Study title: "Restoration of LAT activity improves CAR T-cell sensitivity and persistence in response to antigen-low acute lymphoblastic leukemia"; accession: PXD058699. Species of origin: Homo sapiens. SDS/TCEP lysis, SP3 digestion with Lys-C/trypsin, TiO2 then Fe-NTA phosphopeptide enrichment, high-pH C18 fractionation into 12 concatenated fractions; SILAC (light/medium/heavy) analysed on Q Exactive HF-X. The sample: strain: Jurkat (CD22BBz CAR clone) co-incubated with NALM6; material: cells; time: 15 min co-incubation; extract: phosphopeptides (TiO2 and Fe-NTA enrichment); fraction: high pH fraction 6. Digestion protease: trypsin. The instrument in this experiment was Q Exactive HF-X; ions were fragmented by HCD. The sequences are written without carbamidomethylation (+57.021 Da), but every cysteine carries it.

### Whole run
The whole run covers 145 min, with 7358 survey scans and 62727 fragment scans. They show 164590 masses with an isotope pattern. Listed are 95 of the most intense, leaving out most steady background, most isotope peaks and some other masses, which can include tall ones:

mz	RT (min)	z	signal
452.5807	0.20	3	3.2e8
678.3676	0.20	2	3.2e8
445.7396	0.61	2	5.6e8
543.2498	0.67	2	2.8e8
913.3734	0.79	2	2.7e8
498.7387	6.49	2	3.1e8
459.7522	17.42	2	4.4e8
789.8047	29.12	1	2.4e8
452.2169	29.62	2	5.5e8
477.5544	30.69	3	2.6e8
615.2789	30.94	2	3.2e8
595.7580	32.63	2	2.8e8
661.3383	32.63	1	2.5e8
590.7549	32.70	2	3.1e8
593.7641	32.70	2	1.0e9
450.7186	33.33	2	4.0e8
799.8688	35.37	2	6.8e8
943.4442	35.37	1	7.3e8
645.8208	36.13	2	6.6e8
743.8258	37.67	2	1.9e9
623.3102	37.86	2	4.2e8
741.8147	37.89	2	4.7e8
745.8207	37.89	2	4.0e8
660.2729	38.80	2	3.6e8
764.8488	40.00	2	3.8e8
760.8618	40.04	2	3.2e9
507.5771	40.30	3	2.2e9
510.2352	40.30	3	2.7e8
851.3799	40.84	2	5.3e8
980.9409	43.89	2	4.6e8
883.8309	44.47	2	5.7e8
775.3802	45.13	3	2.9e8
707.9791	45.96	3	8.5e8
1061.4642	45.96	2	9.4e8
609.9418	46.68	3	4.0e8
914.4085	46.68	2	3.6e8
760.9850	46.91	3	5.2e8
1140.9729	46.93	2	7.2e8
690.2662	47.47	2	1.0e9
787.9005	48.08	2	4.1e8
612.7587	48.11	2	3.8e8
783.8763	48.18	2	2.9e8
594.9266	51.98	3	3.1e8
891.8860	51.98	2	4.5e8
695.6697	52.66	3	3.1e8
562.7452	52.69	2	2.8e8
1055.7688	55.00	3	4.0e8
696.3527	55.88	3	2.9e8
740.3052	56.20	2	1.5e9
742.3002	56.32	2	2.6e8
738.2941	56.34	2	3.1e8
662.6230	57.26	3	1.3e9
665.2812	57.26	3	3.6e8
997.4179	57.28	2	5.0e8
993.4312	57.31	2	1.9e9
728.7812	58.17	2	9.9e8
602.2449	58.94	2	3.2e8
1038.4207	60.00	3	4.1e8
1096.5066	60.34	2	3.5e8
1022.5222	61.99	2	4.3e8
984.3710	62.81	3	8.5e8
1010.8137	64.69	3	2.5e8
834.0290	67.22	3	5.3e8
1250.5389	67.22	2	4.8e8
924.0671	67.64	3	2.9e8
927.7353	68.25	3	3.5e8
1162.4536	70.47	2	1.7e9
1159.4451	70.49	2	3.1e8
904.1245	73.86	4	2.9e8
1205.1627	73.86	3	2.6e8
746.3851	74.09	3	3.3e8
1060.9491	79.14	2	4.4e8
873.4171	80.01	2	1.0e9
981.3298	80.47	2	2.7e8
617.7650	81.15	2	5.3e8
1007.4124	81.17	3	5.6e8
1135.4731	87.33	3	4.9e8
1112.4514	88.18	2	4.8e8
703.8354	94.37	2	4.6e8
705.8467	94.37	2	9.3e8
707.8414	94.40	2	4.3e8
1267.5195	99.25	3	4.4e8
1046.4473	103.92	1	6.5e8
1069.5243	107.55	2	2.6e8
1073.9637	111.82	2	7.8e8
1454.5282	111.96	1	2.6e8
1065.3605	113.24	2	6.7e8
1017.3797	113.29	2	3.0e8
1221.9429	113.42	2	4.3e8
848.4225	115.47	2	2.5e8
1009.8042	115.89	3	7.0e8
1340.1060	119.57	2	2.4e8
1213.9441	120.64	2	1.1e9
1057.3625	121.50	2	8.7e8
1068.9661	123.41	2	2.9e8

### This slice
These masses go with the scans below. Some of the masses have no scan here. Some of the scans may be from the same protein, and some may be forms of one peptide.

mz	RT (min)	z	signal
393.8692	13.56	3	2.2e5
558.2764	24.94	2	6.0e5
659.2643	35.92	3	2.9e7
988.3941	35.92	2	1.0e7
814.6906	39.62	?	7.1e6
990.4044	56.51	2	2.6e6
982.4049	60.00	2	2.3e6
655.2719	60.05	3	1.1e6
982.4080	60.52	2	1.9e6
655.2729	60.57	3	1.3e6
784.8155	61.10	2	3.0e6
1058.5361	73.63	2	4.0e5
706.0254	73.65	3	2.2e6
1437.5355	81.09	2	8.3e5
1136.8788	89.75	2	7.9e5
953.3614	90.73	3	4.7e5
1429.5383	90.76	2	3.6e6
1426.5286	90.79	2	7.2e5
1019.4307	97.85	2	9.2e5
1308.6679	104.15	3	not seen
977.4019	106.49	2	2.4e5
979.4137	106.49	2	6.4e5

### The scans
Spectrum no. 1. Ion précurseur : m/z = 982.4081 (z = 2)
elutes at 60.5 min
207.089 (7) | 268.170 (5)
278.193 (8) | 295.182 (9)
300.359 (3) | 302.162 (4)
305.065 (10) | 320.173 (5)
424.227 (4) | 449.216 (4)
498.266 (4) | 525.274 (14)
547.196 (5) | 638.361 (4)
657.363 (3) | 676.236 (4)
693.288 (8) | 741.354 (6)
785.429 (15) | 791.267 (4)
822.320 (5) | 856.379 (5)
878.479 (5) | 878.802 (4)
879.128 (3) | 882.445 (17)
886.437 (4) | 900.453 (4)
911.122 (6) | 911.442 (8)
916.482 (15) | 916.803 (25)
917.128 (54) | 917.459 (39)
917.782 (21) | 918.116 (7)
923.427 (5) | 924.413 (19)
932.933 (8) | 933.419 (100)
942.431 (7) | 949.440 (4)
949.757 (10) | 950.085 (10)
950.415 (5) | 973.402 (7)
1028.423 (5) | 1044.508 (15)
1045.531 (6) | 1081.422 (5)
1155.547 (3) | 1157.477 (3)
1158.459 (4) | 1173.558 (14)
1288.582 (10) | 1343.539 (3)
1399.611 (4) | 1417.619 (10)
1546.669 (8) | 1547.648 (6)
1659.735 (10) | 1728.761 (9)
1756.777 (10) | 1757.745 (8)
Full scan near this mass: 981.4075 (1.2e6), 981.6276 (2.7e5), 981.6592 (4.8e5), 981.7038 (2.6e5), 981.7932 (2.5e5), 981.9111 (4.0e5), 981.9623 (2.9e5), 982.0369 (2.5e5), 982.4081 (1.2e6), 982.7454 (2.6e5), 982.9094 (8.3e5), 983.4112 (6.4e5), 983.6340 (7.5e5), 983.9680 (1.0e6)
Fragment assignments: 295.18: y2 +NR(+6), 424.23: y3 +E, 525.27: y4 +T, 638.36: y5 +I, 785.43: y6 +F, 900.45: y7 +D, 1044.51: y9 +GS, 1173.56: y10 +E, 1288.58: y11 +D, 1417.62: y12 +E, 1546.67: y13 +E, 1659.74: y14 +L, 305.07: b2 +HS(ph), 547.20: b4 +LE, 676.24: b5 +E, 791.27: b6 +D, 882.45: y7-H2O, 1155.55: y10-H2O, 1399.61: y12-H2O, 1728.76: y15-H3PO4, 207.09: b2-H3PO4, 320.17: b3-H3PO4, 449.22: b4-H3PO4, 693.29: b6-H3PO4, 822.32: b7-H3PO4, 1081.42: b10-H3PO4, 933.42: p-H3PO4^2, 973.40: p-H2O^2
Suggested sequence: HS(ph)LEEDEGSDFITENR(+6)
Confidence: secure
Protein: Gamma-taxilin (TXLNG, Q9NUQ3)

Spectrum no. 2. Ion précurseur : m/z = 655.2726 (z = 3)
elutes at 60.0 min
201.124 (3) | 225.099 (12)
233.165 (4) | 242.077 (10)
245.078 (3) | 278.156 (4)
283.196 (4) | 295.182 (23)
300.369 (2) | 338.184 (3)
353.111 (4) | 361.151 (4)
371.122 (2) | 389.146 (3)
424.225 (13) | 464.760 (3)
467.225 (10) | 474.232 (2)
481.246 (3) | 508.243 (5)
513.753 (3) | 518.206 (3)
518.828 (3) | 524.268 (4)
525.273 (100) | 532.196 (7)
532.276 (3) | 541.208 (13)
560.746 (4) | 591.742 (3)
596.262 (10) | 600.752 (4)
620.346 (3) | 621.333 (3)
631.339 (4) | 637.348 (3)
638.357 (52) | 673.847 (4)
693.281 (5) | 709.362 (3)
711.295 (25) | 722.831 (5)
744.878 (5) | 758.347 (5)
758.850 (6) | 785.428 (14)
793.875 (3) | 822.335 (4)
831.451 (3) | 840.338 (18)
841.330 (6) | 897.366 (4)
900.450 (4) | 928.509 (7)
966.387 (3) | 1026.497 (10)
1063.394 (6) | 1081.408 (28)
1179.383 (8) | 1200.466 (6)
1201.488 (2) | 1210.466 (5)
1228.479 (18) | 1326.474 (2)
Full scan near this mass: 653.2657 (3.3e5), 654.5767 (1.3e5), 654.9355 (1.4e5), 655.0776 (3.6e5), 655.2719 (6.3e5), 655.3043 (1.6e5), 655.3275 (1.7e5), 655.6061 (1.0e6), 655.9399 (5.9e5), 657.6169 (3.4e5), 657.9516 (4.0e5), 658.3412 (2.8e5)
The same neutral mass as scan 1, at another charge and at about the same time. A modification may sit on another residue here, which would move the fragments between the two sites. The peaks in common include scan 1's y2, y3, y4, y5, y6 and y7.
Fragment assignments: 295.18: y2 +NR(+6), 424.23: y3 +E, 525.27: y4 +T, 638.36: y5 +I, 785.43: y6 +F, 900.45: y7 +D, 225.10: b2 +HS, 338.18: b3 +L, 467.23: b4 +E, 596.26: b5 +E, 711.30: b6 +D, 840.34: b7 +E, 897.37: b8 +G, 1179.38: b10 +S(ph)D, 278.16: y2-NH3, 508.24: y4-NH3, 620.35: y5-H2O, 621.33: y5-NH3, 1026.50: y9-H3PO4, 513.75: y9-H3PO4^2, 693.28: b6-H2O, 822.34: b7-H2O, 966.39: b9-H3PO4, 1081.41: b10-H3PO4, 541.21: b10-H3PO4^2, 1228.48: b11-H3PO4, 201.12: SL internal, 245.08: ED internal
Suggested sequence: HSLEEDEGS(ph)DFITENR(+6)
Confidence: secure
Protein: Gamma-taxilin (TXLNG, Q9NUQ3)

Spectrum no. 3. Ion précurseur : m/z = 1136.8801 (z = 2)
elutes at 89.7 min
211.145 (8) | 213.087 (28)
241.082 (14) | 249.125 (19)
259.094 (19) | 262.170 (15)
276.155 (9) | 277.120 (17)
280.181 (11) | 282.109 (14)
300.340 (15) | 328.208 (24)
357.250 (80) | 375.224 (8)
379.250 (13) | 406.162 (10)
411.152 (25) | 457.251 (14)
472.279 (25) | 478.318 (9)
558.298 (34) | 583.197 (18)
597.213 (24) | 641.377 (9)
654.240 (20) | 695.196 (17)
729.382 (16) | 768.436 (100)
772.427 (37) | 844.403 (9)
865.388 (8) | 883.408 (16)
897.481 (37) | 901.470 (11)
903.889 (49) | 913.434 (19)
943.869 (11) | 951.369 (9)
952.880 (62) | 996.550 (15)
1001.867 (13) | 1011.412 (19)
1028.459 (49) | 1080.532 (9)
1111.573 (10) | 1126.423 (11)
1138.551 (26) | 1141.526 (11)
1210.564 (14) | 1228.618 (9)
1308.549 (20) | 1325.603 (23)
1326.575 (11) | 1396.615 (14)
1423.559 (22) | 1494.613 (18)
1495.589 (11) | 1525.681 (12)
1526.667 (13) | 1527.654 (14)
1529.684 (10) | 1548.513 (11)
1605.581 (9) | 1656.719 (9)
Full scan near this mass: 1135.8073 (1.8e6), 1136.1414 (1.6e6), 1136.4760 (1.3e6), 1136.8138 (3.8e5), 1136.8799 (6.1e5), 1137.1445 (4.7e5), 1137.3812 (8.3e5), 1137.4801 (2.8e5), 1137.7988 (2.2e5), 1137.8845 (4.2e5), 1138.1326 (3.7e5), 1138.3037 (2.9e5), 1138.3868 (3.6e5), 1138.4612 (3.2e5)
Fragment assignments: 357.25: y3 +PLK, 472.28: y4 +D, 729.38: y6 +QE, 844.40: y7 +D, 1011.41: y8 +S(ph), 1126.42: y9 +D, 913.43: y8-H3PO4, 1028.46: y9-H3PO4, 1141.53: y10-H3PO4, 1308.55: y11-H3PO4, 1423.56: y12-H3PO4, 1494.61: y13-H3PO4, 1001.87: y17-H3PO4^2, 583.20: b6-H3PO4, 654.24: b7-H3PO4, 695.20: PDS(ph)EAD internal
Suggested sequence: GDPDS(ph)EADS(ph)IDS(ph)DQEDPLK
Confidence: probable
Protein: KAT8 regulatory NSL complex subunit 2 (KANSL2, Q9H9L4)

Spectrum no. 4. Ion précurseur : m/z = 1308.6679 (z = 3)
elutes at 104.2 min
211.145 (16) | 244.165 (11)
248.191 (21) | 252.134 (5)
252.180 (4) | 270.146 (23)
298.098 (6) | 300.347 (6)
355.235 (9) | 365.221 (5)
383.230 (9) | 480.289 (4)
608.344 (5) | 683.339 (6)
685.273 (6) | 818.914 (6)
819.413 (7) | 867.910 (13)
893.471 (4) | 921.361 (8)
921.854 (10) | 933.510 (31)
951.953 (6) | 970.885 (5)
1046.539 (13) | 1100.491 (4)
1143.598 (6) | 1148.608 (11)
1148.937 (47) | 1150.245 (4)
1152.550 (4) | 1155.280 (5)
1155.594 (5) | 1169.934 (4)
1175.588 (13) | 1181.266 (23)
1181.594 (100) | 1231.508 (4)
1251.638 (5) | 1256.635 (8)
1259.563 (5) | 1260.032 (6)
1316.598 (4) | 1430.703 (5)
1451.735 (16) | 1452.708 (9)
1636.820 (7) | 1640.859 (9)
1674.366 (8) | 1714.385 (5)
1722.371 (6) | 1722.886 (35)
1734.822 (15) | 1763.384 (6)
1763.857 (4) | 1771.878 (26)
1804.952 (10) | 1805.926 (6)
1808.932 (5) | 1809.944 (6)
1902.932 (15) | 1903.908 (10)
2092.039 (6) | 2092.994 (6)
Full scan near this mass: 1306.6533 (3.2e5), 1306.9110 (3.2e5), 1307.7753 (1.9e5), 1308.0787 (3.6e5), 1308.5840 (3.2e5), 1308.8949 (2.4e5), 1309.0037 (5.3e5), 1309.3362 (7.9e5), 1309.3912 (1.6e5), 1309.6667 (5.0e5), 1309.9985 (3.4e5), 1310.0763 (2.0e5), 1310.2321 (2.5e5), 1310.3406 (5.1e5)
Fragment assignments: 608.34: y5, 933.51: y8 +PEV, 1148.61: y10 +QS, 1734.82: y15, 867.91: y15^2, 1902.93: y17 +PA, 951.95: y17^2, 2092.04: y19 +GK(+4), 1046.54: y19^2, 1674.37: y31^2, 1722.89: y32^2 +P, 270.15: b3 +TAP, 383.23: b4 +L, 480.29: b5 +P, 1452.71: b28^2, 1636.82: y15-H3PO4, 818.91: y15-H3PO4^2, 1804.95: y17-H3PO4, 1714.39: y32-NH3^2, 1722.37: y33-H3PO4^2, 252.13: b3-H2O, 365.22: b4-H2O, 355.24: a4, 819.41: y15-H3PO4^2+i
Suggested sequence: TAPLPPASQTTPLQMALNGK(+4)PAPPPQS(ph)QSPEVEQLGR(+6)
Confidence: uncertain
Close rivals: TAPLPPASQTTPLQMALNGK(+4)PAPPPQSQS(ph)PEVEQLGR(+6) [outside chance]
The doubt is over which residue is modified.
Protein: Nuclear pore complex protein Nup98-Nup96 (NUP98, P52948)

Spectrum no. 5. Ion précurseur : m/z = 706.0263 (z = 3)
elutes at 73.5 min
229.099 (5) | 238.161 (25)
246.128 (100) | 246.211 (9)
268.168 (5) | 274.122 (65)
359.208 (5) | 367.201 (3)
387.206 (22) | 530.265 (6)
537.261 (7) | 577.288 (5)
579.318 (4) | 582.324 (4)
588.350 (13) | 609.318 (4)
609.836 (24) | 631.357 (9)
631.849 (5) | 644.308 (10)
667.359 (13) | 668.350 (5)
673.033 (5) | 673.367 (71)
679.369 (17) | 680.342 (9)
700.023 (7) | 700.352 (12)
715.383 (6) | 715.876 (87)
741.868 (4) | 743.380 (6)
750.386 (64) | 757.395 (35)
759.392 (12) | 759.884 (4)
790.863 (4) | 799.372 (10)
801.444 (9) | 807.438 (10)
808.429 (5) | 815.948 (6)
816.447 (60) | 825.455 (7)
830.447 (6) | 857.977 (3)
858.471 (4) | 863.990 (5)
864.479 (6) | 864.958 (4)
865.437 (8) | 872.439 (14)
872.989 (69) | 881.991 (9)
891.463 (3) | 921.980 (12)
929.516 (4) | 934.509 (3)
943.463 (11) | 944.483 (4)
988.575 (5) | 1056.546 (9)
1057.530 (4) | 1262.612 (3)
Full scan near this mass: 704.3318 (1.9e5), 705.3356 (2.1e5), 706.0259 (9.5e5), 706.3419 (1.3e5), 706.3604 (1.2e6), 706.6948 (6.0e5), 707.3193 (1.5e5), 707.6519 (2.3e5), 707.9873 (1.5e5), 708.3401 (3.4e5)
Fragment assignments: 238.16: y2 +GR(+6), 367.20: y3 +E, 530.27: y4 +Y, 644.31: y5 +N, 757.40: y6 +I, 943.46: y8 +AD, 1056.55: y9 +L, 609.84: y10^2 +R(+6), 715.88: y12^2 +PD, 799.37: y13^2 +S(ph), 865.44: y14^2 +K(+4), 577.29: y14^3, 921.98: y15^2 +I, 274.12: b2 +CL, 387.21: b3 +I, 680.34: b11^2, 750.39: y13-H3PO4^2, 790.86: y13-NH3^2, 816.45: y14-H3PO4^2, 872.99: y15-H3PO4^2, 588.35: b5-H3PO4, 631.36: b11-H3PO4^2, 246.13: a2, 359.21: a3, 673.37: p-H3PO4^3, 700.02: p-H2O^3, 700.35: p-NH3^3, 246.21: IK(+4) internal
Suggested sequence: CLIK(+4)S(ph)PDR(+6)LADINYEGR(+6)
Confidence: secure
Protein: Nuclear pore complex protein Nup98-Nup96 (NUP98, P52948)

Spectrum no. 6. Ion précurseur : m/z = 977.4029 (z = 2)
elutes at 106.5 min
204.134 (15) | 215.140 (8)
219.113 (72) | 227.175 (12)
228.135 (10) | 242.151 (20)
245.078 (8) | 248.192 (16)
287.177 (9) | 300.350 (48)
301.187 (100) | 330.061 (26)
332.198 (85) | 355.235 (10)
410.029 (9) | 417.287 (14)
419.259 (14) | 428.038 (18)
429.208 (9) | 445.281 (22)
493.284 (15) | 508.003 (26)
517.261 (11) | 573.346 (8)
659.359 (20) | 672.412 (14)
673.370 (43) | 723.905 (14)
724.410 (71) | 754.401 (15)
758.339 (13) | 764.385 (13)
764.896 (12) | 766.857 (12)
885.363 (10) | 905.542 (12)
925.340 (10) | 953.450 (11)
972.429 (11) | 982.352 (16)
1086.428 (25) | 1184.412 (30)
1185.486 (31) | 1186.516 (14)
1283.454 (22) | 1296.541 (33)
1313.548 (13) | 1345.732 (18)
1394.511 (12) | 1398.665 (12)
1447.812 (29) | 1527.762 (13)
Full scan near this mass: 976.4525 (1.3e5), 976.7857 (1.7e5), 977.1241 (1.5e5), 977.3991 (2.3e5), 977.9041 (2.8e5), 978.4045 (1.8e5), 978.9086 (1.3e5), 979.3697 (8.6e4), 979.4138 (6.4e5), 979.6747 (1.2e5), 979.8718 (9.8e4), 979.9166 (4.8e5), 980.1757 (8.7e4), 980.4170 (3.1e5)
Fragment assignments: 204.13: y2 +GK, 301.19: y3 +P, 517.26: y5 +SE, 219.11: b2 +FA, 332.20: b3 +L, 445.28: b4 +L, 573.35: b5 +Q, 672.41: b6 +V, 758.34: y8-H3PO4, 982.35: y10-H3PO4, 1184.41: y12-H3PO4, 417.29: a4, 355.24: LLQ internal
Suggested sequence: FALLQVDSGS(ph)GS(ph)DSEPGK
Confidence: probable
Close rivals: FALLQVDS(ph)GSGS(ph)DSEPGK [outside chance]
The doubt is over which residue is modified.
Protein: G kinase-anchoring protein 1 (GKAP1, Q5VSY0)

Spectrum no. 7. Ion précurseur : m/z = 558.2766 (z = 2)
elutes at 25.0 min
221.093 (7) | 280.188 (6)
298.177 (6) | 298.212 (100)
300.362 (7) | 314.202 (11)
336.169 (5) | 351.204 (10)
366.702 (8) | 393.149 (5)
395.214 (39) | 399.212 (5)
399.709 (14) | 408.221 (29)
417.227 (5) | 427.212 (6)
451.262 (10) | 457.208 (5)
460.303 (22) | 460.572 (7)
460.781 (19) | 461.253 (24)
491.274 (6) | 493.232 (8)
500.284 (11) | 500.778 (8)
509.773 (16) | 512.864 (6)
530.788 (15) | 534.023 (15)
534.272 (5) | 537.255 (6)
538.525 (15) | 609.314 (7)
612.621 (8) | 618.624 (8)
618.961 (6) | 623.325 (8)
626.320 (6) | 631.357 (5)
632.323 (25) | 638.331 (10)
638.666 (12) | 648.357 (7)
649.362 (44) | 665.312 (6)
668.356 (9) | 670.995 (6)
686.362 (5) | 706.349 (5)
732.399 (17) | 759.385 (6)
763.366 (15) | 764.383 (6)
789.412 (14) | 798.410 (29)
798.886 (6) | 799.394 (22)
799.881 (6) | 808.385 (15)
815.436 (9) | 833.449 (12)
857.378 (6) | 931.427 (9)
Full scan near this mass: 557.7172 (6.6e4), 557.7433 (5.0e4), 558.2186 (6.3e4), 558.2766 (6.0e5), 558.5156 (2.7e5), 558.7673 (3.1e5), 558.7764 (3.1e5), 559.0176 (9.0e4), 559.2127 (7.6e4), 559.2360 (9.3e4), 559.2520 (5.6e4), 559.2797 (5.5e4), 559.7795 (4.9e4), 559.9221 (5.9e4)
Fragment assignments: 314.20: y2 +YK(+4), 451.26: y3 +H, 649.36: y5 +PT, 931.43: y7 +TT(ph), 631.36: y5-H2O, 632.32: y5-NH3, 732.40: y6-H3PO4, 366.70: y6-H3PO4^2, 833.45: y7-H3PO4, 417.23: y7-H3PO4^2, 457.21: y7-H2O^2
Suggested sequence: ALTT(ph)PTHYK(+4)
Confidence: secure
Protein: Nuclear pore complex protein Nup98-Nup96 (NUP98, P52948)

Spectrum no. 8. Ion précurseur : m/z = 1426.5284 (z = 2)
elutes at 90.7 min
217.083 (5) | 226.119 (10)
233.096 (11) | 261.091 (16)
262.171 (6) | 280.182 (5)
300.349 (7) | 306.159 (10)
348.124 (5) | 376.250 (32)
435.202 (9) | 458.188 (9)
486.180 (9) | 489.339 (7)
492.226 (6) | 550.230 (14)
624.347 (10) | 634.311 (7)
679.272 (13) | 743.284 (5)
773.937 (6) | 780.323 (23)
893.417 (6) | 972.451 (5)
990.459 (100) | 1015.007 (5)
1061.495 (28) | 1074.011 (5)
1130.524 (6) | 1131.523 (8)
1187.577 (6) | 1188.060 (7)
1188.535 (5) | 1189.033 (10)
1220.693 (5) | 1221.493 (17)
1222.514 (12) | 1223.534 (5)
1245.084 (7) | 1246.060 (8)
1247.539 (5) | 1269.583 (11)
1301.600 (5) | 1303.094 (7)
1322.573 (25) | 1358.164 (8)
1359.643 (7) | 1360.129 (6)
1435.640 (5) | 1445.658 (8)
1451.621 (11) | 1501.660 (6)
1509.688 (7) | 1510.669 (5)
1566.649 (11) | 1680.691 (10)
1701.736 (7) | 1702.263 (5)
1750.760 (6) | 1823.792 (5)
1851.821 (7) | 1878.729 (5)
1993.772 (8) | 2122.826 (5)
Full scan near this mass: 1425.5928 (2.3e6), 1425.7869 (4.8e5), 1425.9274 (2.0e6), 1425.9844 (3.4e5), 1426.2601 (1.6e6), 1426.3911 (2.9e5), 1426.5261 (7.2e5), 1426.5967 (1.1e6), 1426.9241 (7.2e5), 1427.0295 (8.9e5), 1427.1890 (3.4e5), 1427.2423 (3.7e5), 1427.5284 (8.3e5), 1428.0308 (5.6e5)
Fragment assignments: 306.16: y2 +MR, 435.20: y3 +E, 550.23: y4 +D, 679.27: y5 +E, 780.32: y6 +T, 990.46: y8 +PL, 1061.50: y9 +A, 1322.57: y11 +TC, 1451.62: y12 +E, 1566.65: y13 +D, 1680.69: y14 +N, 261.09: b2 +EM, 972.45: y8-H2O, 1993.77: y17-H3PO4, 2122.83: y18-H3PO4, 486.18: b4-H2O, 743.28: b6-H2O, 233.10: a2
Suggested sequence: EMGWQEDS(ph)ENDETCAPLTEDEMR
Confidence: secure
Protein: Vasculin (GPBP1, Q86WP2)

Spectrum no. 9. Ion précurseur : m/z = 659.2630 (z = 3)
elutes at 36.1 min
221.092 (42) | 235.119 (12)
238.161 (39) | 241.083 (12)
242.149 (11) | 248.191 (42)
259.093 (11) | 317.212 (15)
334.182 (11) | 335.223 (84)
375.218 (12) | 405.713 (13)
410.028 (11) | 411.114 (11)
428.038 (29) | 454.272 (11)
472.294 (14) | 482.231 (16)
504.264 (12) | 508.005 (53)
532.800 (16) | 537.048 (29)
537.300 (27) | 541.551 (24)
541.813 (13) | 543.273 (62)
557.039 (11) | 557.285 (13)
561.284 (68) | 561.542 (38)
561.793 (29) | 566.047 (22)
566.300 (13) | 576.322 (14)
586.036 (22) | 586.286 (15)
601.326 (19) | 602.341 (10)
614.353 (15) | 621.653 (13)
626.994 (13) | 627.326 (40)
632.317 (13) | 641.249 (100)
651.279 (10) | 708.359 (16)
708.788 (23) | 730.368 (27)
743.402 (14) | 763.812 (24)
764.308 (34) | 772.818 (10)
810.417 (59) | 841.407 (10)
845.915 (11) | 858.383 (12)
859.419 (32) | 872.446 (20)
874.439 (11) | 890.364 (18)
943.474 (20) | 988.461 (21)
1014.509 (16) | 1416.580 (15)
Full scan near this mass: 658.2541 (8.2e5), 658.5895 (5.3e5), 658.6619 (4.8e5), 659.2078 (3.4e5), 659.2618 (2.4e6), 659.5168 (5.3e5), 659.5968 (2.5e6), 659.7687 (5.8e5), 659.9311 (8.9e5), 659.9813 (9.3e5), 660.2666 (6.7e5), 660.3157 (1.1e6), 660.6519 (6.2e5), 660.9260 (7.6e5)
Fragment assignments: 335.22: y3 +PSK(+4), 601.33: y5 +EH, 730.37: y6 +E, 859.42: y7 +E, 988.46: y8 +E, 221.09: b2 +YG, 334.18: b3 +L, 317.21: y3-H2O, 454.27: y4-H2O, 841.41: y7-H2O, 651.28: y11-H3PO4^2, 1416.58: y12-H3PO4, 708.79: y12-H3PO4^2, 772.82: y13-H3PO4^2, 890.36: b8-H3PO4
Suggested sequence: YGLQDS(ph)DEEEEEHPSK(+4)
Confidence: secure
Protein: Nuclear pore complex protein Nup98-Nup96 (NUP98, P52948)

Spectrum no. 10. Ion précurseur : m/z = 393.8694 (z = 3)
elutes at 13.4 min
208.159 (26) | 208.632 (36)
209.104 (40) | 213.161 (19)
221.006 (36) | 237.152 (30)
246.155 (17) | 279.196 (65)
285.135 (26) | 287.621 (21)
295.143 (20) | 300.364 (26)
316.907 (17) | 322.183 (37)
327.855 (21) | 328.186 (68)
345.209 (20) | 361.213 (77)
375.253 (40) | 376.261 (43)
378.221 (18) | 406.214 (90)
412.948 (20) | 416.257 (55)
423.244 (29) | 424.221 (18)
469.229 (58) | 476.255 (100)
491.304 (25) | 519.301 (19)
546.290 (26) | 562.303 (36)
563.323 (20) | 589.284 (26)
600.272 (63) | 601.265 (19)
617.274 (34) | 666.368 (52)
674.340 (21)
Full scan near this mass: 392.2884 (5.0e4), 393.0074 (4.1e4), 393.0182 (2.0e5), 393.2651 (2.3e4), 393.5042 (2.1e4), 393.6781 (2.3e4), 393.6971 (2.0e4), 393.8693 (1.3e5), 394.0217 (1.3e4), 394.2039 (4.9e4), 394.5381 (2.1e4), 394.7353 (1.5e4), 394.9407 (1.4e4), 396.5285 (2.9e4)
Fragment assignments: 208.16: y2 +GK(+4), 279.20: y3 +A, 416.26: y4 +H, 208.63: y4^2, 563.32: y5 +F, 617.27: b5, 406.21: b4-H3PO4, 519.30: b5-H3PO4, 666.37: b6-H3PO4, 589.28: a5, 361.21: p-H3PO4^3
Suggested sequence: S(ph)R(+6)SSIFHAGK(+4)
Confidence: uncertain
Close rivals: SR(+6)S(ph)SIFHAGK(+4) [outside chance]; SR(+6)SS(ph)IFHAGK(+4) [outside chance]
The doubt is over which residue is modified.
Protein: Vasculin (GPBP1, Q86WP2)

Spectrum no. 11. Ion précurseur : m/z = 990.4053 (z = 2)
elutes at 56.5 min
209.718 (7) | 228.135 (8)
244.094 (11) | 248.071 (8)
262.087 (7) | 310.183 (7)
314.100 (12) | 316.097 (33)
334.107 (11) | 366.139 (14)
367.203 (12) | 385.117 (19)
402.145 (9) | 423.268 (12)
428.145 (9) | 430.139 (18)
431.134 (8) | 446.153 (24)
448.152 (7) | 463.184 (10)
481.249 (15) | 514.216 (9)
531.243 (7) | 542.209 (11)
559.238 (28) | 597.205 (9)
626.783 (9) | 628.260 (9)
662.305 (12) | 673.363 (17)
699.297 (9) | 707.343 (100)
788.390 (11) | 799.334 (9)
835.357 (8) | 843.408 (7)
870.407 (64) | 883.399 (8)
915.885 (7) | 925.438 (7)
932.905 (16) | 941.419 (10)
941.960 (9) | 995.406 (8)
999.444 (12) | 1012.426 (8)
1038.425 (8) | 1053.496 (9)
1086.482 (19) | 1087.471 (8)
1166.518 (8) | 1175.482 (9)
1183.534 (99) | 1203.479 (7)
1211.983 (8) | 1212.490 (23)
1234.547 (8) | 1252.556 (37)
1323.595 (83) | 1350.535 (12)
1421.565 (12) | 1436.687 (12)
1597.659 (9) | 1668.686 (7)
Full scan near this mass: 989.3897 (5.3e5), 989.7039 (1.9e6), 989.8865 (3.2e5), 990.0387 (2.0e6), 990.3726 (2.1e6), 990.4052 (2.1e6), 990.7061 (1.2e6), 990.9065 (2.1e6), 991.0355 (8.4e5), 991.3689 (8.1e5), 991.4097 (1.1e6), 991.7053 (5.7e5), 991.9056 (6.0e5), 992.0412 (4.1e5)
Fragment assignments: 310.18: y2 +ER(+6), 367.20: y3 +G, 481.25: y4 +N, 707.34: y6 +PE, 870.41: y7 +Y, 999.44: y8 +E, 1086.48: y9 +S, 1183.53: y10 +P, 1350.54: y11 +S(ph), 1421.57: y12 +A, 446.15: b4, 559.24: b5 +L, 1166.52: y10-NH3, 1252.56: y11-H3PO4, 626.78: y11-H3PO4^2, 1323.60: y12-H3PO4, 662.31: y12-H3PO4^2, 1436.69: y13-H3PO4, 314.10: b3-H2O, 428.15: b4-H2O, 542.21: b5-NH3, 699.30: b7-H3PO4, 1012.43: b10-H3PO4, 1175.48: b11-H3PO4, 531.24: a5, 941.42: p-H3PO4^2, 228.14: NL internal, 244.09: EN internal
Suggested sequence: DSENLAS(ph)PSEYPENGER(+6)
Confidence: secure
Protein: Nuclear pore complex protein Nup98-Nup96 (NUP98, P52948)

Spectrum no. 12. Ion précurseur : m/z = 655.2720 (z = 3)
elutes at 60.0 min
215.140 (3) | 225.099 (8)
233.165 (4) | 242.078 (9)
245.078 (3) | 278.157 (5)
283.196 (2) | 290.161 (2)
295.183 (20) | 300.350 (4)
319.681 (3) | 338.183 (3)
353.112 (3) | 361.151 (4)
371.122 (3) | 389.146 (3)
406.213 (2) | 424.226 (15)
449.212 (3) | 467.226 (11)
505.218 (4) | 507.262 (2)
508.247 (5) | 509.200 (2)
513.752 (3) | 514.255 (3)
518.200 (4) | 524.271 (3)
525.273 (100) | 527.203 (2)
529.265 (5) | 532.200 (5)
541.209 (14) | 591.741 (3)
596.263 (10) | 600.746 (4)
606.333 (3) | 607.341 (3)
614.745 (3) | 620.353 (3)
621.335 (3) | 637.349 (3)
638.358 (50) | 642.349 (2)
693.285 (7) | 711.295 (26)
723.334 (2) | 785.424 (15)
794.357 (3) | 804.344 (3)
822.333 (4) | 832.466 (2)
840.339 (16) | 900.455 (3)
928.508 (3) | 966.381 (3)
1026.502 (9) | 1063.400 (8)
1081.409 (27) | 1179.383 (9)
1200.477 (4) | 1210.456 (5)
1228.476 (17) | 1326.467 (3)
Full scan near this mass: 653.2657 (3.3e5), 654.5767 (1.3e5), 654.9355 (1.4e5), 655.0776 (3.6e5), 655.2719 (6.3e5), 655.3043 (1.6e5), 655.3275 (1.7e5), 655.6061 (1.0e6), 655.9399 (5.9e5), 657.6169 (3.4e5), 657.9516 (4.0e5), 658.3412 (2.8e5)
The same precursor as scan 2 and at about the same time. Shared peaks include scan 2's b7, b10, y2, y3, y4, y5, y6 and y7.
Fragment assignments: 295.18: y2 +NR(+6), 424.23: y3 +E, 525.27: y4 +T, 638.36: y5 +I, 319.68: y5^2, 785.42: y6 +F, 900.46: y7 +D, 225.10: b2 +HS, 338.18: b3 +L, 467.23: b4 +E, 596.26: b5 +E, 711.30: b6 +D, 840.34: b7 +E, 1179.38: b10 +GS(ph)D, 278.16: y2-NH3, 406.21: y3-H2O, 507.26: y4-H2O, 508.25: y4-NH3, 620.35: y5-H2O, 621.34: y5-NH3, 1026.50: y9-H3PO4, 513.75: y9-H3PO4^2, 449.21: b4-H2O, 693.29: b6-H2O, 822.33: b7-H2O, 966.38: b9-H3PO4, 1081.41: b10-H3PO4, 541.21: b10-H3PO4^2, 1228.48: b11-H3PO4, 614.75: b11-H3PO4^2, 215.14: IT internal, 245.08: ED internal, 514.26: y9-H3PO4^2+i
Suggested sequence: HSLEEDEGS(ph)DFITENR(+6)
Confidence: secure
Protein: Gamma-taxilin (TXLNG, Q9NUQ3)

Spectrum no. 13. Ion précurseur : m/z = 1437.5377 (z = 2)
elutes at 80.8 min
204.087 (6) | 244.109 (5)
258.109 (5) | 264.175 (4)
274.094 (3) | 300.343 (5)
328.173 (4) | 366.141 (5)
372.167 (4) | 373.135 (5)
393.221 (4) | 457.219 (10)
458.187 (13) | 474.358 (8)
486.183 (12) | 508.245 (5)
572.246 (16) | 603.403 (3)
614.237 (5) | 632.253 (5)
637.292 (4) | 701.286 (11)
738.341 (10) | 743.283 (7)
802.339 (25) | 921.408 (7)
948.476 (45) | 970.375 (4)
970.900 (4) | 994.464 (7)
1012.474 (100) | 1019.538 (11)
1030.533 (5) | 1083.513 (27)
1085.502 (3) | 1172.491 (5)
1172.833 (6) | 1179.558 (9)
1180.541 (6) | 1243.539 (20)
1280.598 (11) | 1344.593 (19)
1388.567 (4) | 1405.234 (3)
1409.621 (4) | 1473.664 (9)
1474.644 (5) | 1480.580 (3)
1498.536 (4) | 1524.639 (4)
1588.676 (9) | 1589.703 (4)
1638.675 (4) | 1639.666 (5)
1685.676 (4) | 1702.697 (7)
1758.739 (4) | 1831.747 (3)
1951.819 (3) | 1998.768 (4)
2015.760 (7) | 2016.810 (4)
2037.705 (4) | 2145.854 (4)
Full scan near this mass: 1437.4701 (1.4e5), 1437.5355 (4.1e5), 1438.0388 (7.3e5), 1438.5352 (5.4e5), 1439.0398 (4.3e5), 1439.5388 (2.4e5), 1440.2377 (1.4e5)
Against scan 8, the neutral mass is about 22.02 Da heavier. Moved by the same mass: that scan's y2 to 328.17, y3 to 457.22, y4 to 572.25, y5 to 701.29, y6 to 802.34.
Fragment assignments: 328.17: y2 +M(ox)R(+6), 457.22: y3 +E, 572.25: y4 +D, 701.29: y5 +E, 802.34: y6 +T, 1012.47: y8 +PL, 1083.51: y9 +A, 1243.54: y10 +C, 1344.59: y11 +T, 1588.68: y13 +DE, 1702.70: y14 +N, 1831.75: y15 +E, 1998.77: y16 +S(ph), 632.25: b5, 264.18: y2-CH4SO, 393.22: y3-CH4SO, 508.25: y4-CH4SO, 637.29: y5-CH4SO, 738.34: y6-CH4SO, 948.48: y8-CH4SO, 994.46: y8-H2O, 1280.60: y11-CH4SO, 1685.68: y14-NH3, 486.18: b4-H2O, 614.24: b5-H2O, 743.28: b6-H2O, 244.11: GW internal, 258.11: QE internal, 372.17: GWQ internal, 373.14: QED internal
Suggested sequence: EMGWQEDS(ph)ENDETCAPLTEDEM(ox)R(+6)
Confidence: secure
Protein: Vasculin (GPBP1, Q86WP2)

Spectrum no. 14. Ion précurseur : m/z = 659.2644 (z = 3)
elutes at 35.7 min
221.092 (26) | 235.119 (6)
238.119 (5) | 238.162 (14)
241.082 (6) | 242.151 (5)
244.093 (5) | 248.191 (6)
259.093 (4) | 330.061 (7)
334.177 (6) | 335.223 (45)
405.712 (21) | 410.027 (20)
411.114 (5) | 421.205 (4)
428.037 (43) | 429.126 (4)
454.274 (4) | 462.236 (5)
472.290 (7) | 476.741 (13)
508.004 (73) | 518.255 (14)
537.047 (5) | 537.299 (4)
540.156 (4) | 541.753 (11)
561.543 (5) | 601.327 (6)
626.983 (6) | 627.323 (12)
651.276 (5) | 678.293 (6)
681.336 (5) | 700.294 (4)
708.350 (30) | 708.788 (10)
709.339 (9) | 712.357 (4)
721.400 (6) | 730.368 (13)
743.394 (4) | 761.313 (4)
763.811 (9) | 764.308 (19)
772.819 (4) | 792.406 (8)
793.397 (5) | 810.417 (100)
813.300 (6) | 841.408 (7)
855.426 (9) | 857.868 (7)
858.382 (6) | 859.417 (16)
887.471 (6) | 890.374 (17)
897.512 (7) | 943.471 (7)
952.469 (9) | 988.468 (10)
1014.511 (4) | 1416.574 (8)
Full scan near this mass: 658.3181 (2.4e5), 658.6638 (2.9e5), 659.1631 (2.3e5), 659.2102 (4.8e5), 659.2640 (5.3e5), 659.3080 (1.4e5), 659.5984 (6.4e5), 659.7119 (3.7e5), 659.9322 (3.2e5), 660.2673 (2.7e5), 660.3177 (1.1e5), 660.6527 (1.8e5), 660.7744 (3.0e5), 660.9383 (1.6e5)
Same precursor as scan 9 and at about the same time. Shared peaks include scan 9's b2, b3, y3, y5, y6, y7 and y8.
Fragment assignments: 335.22: y3 +PSK(+4), 472.29: y4 +H, 601.33: y5 +E, 730.37: y6 +E, 859.42: y7 +E, 988.47: y8 +E, 221.09: b2 +YG, 334.18: b3 +L, 462.24: b4 +Q, 454.27: y4-H2O, 712.36: y6-H2O, 841.41: y7-H2O, 421.21: y7-H2O^2, 651.28: y11-H3PO4^2, 1416.57: y12-H3PO4, 708.79: y12-H3PO4^2, 772.82: y13-H3PO4^2, 813.30: y13-NH3^2, 857.87: y15-H3PO4^2, 761.31: b7-H3PO4
Suggested sequence: YGLQDS(ph)DEEEEEHPSK(+4)
Confidence: secure
Protein: Nuclear pore complex protein Nup98-Nup96 (NUP98, P52948)

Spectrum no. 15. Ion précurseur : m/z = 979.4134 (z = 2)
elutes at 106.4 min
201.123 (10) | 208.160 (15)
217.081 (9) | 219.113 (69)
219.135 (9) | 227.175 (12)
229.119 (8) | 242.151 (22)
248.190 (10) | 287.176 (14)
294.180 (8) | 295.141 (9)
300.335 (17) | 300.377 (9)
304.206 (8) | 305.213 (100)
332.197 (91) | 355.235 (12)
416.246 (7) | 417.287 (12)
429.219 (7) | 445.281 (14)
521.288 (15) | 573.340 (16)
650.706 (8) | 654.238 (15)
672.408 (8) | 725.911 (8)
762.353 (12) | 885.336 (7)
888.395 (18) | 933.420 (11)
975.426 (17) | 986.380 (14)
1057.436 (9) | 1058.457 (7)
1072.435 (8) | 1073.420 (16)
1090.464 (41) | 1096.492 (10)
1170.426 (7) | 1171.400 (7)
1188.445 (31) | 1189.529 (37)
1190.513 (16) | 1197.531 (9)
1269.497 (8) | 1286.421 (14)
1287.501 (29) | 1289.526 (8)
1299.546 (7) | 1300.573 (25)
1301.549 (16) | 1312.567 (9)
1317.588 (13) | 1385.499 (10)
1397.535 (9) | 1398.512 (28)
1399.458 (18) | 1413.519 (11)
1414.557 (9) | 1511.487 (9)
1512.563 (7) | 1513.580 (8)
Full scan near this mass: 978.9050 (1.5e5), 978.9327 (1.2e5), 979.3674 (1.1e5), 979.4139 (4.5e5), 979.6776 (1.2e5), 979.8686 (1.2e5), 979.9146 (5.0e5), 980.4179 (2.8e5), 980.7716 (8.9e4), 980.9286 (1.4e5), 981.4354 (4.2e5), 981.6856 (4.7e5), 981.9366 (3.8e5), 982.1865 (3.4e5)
Compared with scan 6, this peptide measures about 4.02 Da heavier. Recurring here: scan 6's b2, b3, b4, b5 and b6. Moved by the same mass: scan 6's y2 to 208.16, y3 to 305.21, y5 to 521.29.
Fragment assignments: 208.16: y2 +GK(+4), 305.21: y3 +P, 521.29: y5 +SE, 1171.40: y11, 1286.42: y12 +D, 219.11: b2 +FA, 332.20: b3 +L, 445.28: b4 +L, 573.34: b5 +Q, 672.41: b6 +V, 416.25: y4-H2O, 762.35: y8-H3PO4, 986.38: y10-H3PO4, 1073.42: y11-H3PO4, 1188.45: y12-H3PO4, 1287.50: y13-H3PO4, 304.21: a3, 417.29: a4, 217.08: SE internal, 227.18: LL internal, 242.15: LQ internal, 355.24: LLQ internal
Suggested sequence: FALLQVDSGS(ph)GS(ph)DSEPGK(+4)
Confidence: probable
Close rivals: FALLQVDS(ph)GSGS(ph)DSEPGK(+4) [outside chance]
The doubt is over which residue is modified.
Protein: G kinase-anchoring protein 1 (GKAP1, Q5VSY0)

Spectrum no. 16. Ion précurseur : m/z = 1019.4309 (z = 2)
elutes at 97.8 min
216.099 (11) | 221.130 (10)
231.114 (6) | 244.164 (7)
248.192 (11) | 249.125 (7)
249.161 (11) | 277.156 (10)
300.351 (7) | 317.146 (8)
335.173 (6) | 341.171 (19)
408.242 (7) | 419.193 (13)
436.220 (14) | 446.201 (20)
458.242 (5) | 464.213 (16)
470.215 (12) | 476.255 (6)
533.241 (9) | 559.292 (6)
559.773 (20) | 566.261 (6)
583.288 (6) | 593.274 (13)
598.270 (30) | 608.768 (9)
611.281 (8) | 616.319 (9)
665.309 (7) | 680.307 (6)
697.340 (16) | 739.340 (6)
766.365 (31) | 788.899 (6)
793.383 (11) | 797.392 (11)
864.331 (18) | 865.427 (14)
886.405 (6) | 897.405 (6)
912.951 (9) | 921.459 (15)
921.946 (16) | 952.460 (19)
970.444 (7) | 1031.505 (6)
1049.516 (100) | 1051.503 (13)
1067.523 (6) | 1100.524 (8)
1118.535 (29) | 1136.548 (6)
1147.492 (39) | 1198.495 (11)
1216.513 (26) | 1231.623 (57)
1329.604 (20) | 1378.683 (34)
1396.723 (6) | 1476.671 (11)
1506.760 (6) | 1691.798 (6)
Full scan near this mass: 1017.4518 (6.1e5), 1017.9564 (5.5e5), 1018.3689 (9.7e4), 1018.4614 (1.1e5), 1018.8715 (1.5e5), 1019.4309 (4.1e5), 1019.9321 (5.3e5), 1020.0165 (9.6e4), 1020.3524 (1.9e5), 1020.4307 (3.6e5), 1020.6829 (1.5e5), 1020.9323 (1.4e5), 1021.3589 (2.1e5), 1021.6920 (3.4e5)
Fragment assignments: 341.17: y2 +CR(+6), 470.22: y3 +E, 598.27: y4 +Q, 697.34: y5 +V, 864.33: y6 +S(ph), 1147.49: y9 +PSV, 249.13: b2 +FT, 464.21: b5 +SGA, 611.28: b6 +F, 680.31: y5-NH3, 766.37: y6-H3PO4, 865.43: y7-H3PO4, 952.46: y8-H3PO4, 1049.52: y9-H3PO4, 1216.51: y10-H3PO4, 608.77: y10-H3PO4^2, 1329.60: y11-H3PO4, 665.31: y11-H3PO4^2, 1476.67: y12-H3PO4, 231.11: b2-H2O, 446.20: b5-H2O, 593.27: b6-H2O, 793.38: b8-H3PO4, 221.13: a2, 436.22: a5, 583.29: a6, 970.44: p-H3PO4^2, 216.10: SGA internal, 317.15: TSGA internal
Suggested sequence: FTSGAFLS(ph)PSVS(ph)VQECR(+6)
Confidence: secure
Protein: Nuclear pore complex protein Nup98-Nup96 (NUP98, P52948)

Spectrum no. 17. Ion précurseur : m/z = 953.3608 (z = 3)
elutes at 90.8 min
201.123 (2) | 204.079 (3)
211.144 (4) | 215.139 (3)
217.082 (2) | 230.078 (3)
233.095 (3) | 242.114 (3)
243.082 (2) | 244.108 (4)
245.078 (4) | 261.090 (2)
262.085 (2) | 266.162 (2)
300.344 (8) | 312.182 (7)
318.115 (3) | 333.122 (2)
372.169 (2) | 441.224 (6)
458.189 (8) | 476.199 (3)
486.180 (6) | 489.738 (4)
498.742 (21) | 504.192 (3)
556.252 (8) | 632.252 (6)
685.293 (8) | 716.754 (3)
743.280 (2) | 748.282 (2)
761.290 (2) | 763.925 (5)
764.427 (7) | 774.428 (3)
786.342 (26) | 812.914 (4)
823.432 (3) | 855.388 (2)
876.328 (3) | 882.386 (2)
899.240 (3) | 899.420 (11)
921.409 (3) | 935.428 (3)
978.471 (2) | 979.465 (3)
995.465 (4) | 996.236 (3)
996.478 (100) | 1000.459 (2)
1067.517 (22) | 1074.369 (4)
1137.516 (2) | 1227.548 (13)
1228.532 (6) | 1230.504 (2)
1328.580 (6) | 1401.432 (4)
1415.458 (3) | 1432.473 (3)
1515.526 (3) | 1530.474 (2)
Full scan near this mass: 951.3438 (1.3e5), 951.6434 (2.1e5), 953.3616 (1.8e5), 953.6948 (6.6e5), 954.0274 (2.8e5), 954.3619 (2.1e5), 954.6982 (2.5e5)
Compared with scan 8, this peptide measures about 6.02 Da heavier. Shared peaks include scan 8's b2. Shifted by that mass: that scan's y2 to 312.18, y3 to 441.22, y4 to 556.25, y5 to 685.29, y6 to 786.34.
Fragment assignments: 312.18: y2 +MR(+6), 441.22: y3 +E, 556.25: y4 +D, 685.29: y5 +E, 786.34: y6 +T, 899.42: y7 +L, 996.48: y8 +P, 498.74: y8^2, 1067.52: y9 +A, 1227.55: y10 +C, 1328.58: y11 +T, 261.09: b2 +EM, 318.12: b3 +G, 504.19: b4 +W, 632.25: b5 +Q, 761.29: b6 +E, 876.33: b7 +D, 1401.43: b11, 1530.47: b12 +E, 978.47: y8-H2O, 489.74: y8-H2O^2, 243.08: b2-H2O, 486.18: b4-H2O, 743.28: b6-H2O, 233.10: a2, 476.20: a4, 211.14: PL internal, 215.14: LT internal, 217.08: ED-CO internal, 230.08: ND internal, 244.11: GW internal, 245.08: ED internal, 262.09: TC internal, 333.12: TCA internal, 372.17: GWQ internal
Suggested sequence: EMGWQEDS(ph)ENDETCAPLTEDEMR(+6)
Confidence: secure
Protein: Vasculin (GPBP1, Q86WP2)

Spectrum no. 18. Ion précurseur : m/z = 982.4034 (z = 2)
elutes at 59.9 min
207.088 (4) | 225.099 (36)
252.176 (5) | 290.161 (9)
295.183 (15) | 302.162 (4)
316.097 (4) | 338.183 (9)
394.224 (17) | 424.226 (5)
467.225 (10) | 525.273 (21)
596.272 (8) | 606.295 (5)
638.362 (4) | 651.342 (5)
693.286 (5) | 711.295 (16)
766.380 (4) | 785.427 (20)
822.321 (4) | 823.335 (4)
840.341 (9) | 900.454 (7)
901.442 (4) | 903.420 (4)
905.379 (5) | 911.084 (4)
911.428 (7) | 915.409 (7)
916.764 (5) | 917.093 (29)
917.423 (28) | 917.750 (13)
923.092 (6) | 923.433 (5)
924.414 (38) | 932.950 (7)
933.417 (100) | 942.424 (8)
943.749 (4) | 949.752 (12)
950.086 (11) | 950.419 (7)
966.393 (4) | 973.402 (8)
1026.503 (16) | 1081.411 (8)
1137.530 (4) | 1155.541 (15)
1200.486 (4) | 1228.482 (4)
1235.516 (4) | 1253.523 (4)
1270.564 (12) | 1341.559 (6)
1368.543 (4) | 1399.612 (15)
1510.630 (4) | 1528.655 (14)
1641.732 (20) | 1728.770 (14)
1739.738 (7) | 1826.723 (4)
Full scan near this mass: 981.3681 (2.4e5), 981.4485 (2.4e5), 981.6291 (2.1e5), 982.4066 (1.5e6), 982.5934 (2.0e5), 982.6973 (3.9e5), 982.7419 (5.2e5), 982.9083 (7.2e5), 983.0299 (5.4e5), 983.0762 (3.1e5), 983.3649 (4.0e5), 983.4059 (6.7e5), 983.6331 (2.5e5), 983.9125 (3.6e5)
The same neutral mass as scan 12, in a different charge state and at about the same time. Recurring here: that scan's b6, b7, y2, y3, y4, y5, y6 and y7.
Fragment assignments: 295.18: y2 +NR(+6), 424.23: y3 +E, 525.27: y4 +T, 638.36: y5 +I, 785.43: y6 +F, 900.45: y7 +D, 1253.52: y10 +EGS(ph), 1368.54: y11 +D, 225.10: b2 +HS, 338.18: b3 +L, 467.23: b4 +E, 596.27: b5 +E, 711.30: b6 +D, 840.34: b7 +E, 1026.50: y9-H3PO4, 1155.54: y10-H3PO4, 1235.52: y10-H2O, 1270.56: y11-H3PO4, 1399.61: y12-H3PO4, 1528.66: y13-H3PO4, 1641.73: y14-H3PO4, 1728.77: y15-H3PO4, 207.09: b2-H2O, 693.29: b6-H2O, 822.32: b7-H2O, 1081.41: b10-H3PO4, 1228.48: b11-H3PO4, 1341.56: b12-H3PO4, 933.42: p-H3PO4^2, 973.40: p-H2O^2
Suggested sequence: HSLEEDEGS(ph)DFITENR(+6)
Confidence: secure
Protein: Gamma-taxilin (TXLNG, Q9NUQ3)

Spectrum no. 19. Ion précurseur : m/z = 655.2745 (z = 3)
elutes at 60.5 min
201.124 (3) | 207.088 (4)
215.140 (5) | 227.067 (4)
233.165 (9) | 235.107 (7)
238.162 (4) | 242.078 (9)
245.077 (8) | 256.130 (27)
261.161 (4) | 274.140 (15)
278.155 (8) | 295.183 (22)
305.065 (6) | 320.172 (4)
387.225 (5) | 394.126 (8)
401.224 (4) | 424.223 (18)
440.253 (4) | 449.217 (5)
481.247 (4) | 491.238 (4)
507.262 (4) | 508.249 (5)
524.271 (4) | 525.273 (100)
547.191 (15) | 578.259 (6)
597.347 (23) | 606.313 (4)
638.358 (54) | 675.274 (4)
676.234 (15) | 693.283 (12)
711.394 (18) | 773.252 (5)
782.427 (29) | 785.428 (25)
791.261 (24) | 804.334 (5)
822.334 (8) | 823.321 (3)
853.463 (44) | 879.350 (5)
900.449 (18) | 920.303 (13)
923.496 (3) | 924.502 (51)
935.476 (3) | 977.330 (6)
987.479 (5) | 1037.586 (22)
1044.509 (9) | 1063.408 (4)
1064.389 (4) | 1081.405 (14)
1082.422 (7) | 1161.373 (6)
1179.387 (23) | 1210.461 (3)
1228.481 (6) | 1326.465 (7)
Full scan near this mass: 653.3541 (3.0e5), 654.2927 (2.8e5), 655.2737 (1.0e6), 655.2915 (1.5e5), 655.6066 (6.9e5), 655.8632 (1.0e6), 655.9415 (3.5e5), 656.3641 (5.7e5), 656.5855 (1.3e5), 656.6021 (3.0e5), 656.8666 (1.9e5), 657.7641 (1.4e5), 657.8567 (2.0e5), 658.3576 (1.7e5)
Same neutral mass as scan 1, at another charge and at about the same time. The peaks in common include that scan's b6, y2, y3, y4, y5, y6, y7 and y9.
Fragment assignments: 295.18: y2 +NR(+6), 424.22: y3 +E, 525.27: y4 +T, 638.36: y5 +I, 785.43: y6 +F, 900.45: y7 +D, 987.48: y8 +S, 1044.51: y9 +G, 305.07: b2 +HS(ph), 547.19: b4 +LE, 676.23: b5 +E, 791.26: b6 +D, 920.30: b7 +E, 977.33: b8 +G, 1179.39: b10 +SD, 1326.47: b11 +F, 278.16: y2-NH3, 507.26: y4-H2O, 508.25: y4-NH3, 207.09: b2-H3PO4, 320.17: b3-H3PO4, 449.22: b4-H3PO4, 578.26: b5-H3PO4, 693.28: b6-H3PO4, 773.25: b6-H2O, 822.33: b7-H3PO4, 879.35: b8-H3PO4, 1081.41: b10-H3PO4, 1161.37: b10-H2O, 1228.48: b11-H3PO4, 215.14: IT internal, 227.07: ED-H2O internal, 233.17: FI-CO internal, 245.08: ED internal, 261.16: FI internal
Suggested sequence: HS(ph)LEEDEGSDFITENR(+6)
Confidence: secure
Protein: Gamma-taxilin (TXLNG, Q9NUQ3)

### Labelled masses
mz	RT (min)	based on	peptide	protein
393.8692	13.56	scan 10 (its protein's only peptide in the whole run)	S(ph)R(+6)SSIFHAGK(+4) (site uncertain)	GPBP1 (rests on one peptide)
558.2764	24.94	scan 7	ALTT(ph)PTHYK(+4)	NUP98
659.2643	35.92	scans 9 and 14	YGLQDS(ph)DEEEEEHPSK(+4)	NUP98
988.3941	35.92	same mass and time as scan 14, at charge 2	YGLQDS(ph)DEEEEEHPSK(+4)	NUP98
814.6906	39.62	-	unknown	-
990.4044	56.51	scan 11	DSENLAS(ph)PSEYPENGER(+6)	NUP98
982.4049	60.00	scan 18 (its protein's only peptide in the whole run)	HSLEEDEGS(ph)DFITENR(+6)	TXLNG (rests on one peptide)
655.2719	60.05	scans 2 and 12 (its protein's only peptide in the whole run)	HSLEEDEGS(ph)DFITENR(+6)	TXLNG (rests on one peptide)
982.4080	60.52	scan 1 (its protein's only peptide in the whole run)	HS(ph)LEEDEGSDFITENR(+6)	TXLNG (rests on one peptide)
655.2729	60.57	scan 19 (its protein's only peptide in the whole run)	HS(ph)LEEDEGSDFITENR(+6)	TXLNG (rests on one peptide)
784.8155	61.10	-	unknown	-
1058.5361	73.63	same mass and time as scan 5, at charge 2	CLIK(+4)S(ph)PDR(+6)LADINYEGR(+6)	NUP98
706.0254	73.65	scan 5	CLIK(+4)S(ph)PDR(+6)LADINYEGR(+6)	NUP98
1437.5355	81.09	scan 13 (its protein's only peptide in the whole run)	EMGWQEDS(ph)ENDETCAPLTEDEM(ox)R(+6)	GPBP1 (rests on one peptide)
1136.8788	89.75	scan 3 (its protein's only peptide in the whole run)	GDPDS(ph)EADS(ph)IDS(ph)DQEDPLK	KANSL2 (rests on one peptide)
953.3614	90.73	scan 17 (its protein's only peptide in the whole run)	EMGWQEDS(ph)ENDETCAPLTEDEMR(+6)	GPBP1 (rests on one peptide)
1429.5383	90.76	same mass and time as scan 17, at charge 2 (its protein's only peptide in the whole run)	EMGWQEDS(ph)ENDETCAPLTEDEMR(+6)	GPBP1 (rests on one peptide)
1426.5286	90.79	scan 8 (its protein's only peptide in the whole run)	EMGWQEDS(ph)ENDETCAPLTEDEMR	GPBP1 (rests on one peptide)
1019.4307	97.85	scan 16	FTSGAFLS(ph)PSVS(ph)VQECR(+6)	NUP98
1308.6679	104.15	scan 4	TAPLPPASQTTPLQMALNGK(+4)PAPPPQS(ph)QSPEVEQLGR(+6) (site uncertain)	NUP98
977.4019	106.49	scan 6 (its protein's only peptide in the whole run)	FALLQVDSGS(ph)GS(ph)DSEPGK (site uncertain)	GKAP1 (rests on one peptide)
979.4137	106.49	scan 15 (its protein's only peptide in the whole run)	FALLQVDSGS(ph)GS(ph)DSEPGK(+4) (site uncertain)	GKAP1 (rests on one peptide)

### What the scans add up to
- Scans 4, 5, 7, 9, 11, 14 and 16: 6 peptides of Nuclear pore complex protein Nup98-Nup96 (NUP98, P52948). These scans cover residues 543-551, 617-633, 835-851, 883-898, 906-942 and 1053-1069 of its 1817 residues.
- Scans 8, 10, 13 and 17: 2 peptides of Vasculin (GPBP1, Q86WP2). These scans cover residues 97-106 and 391-413 of its 473 residues.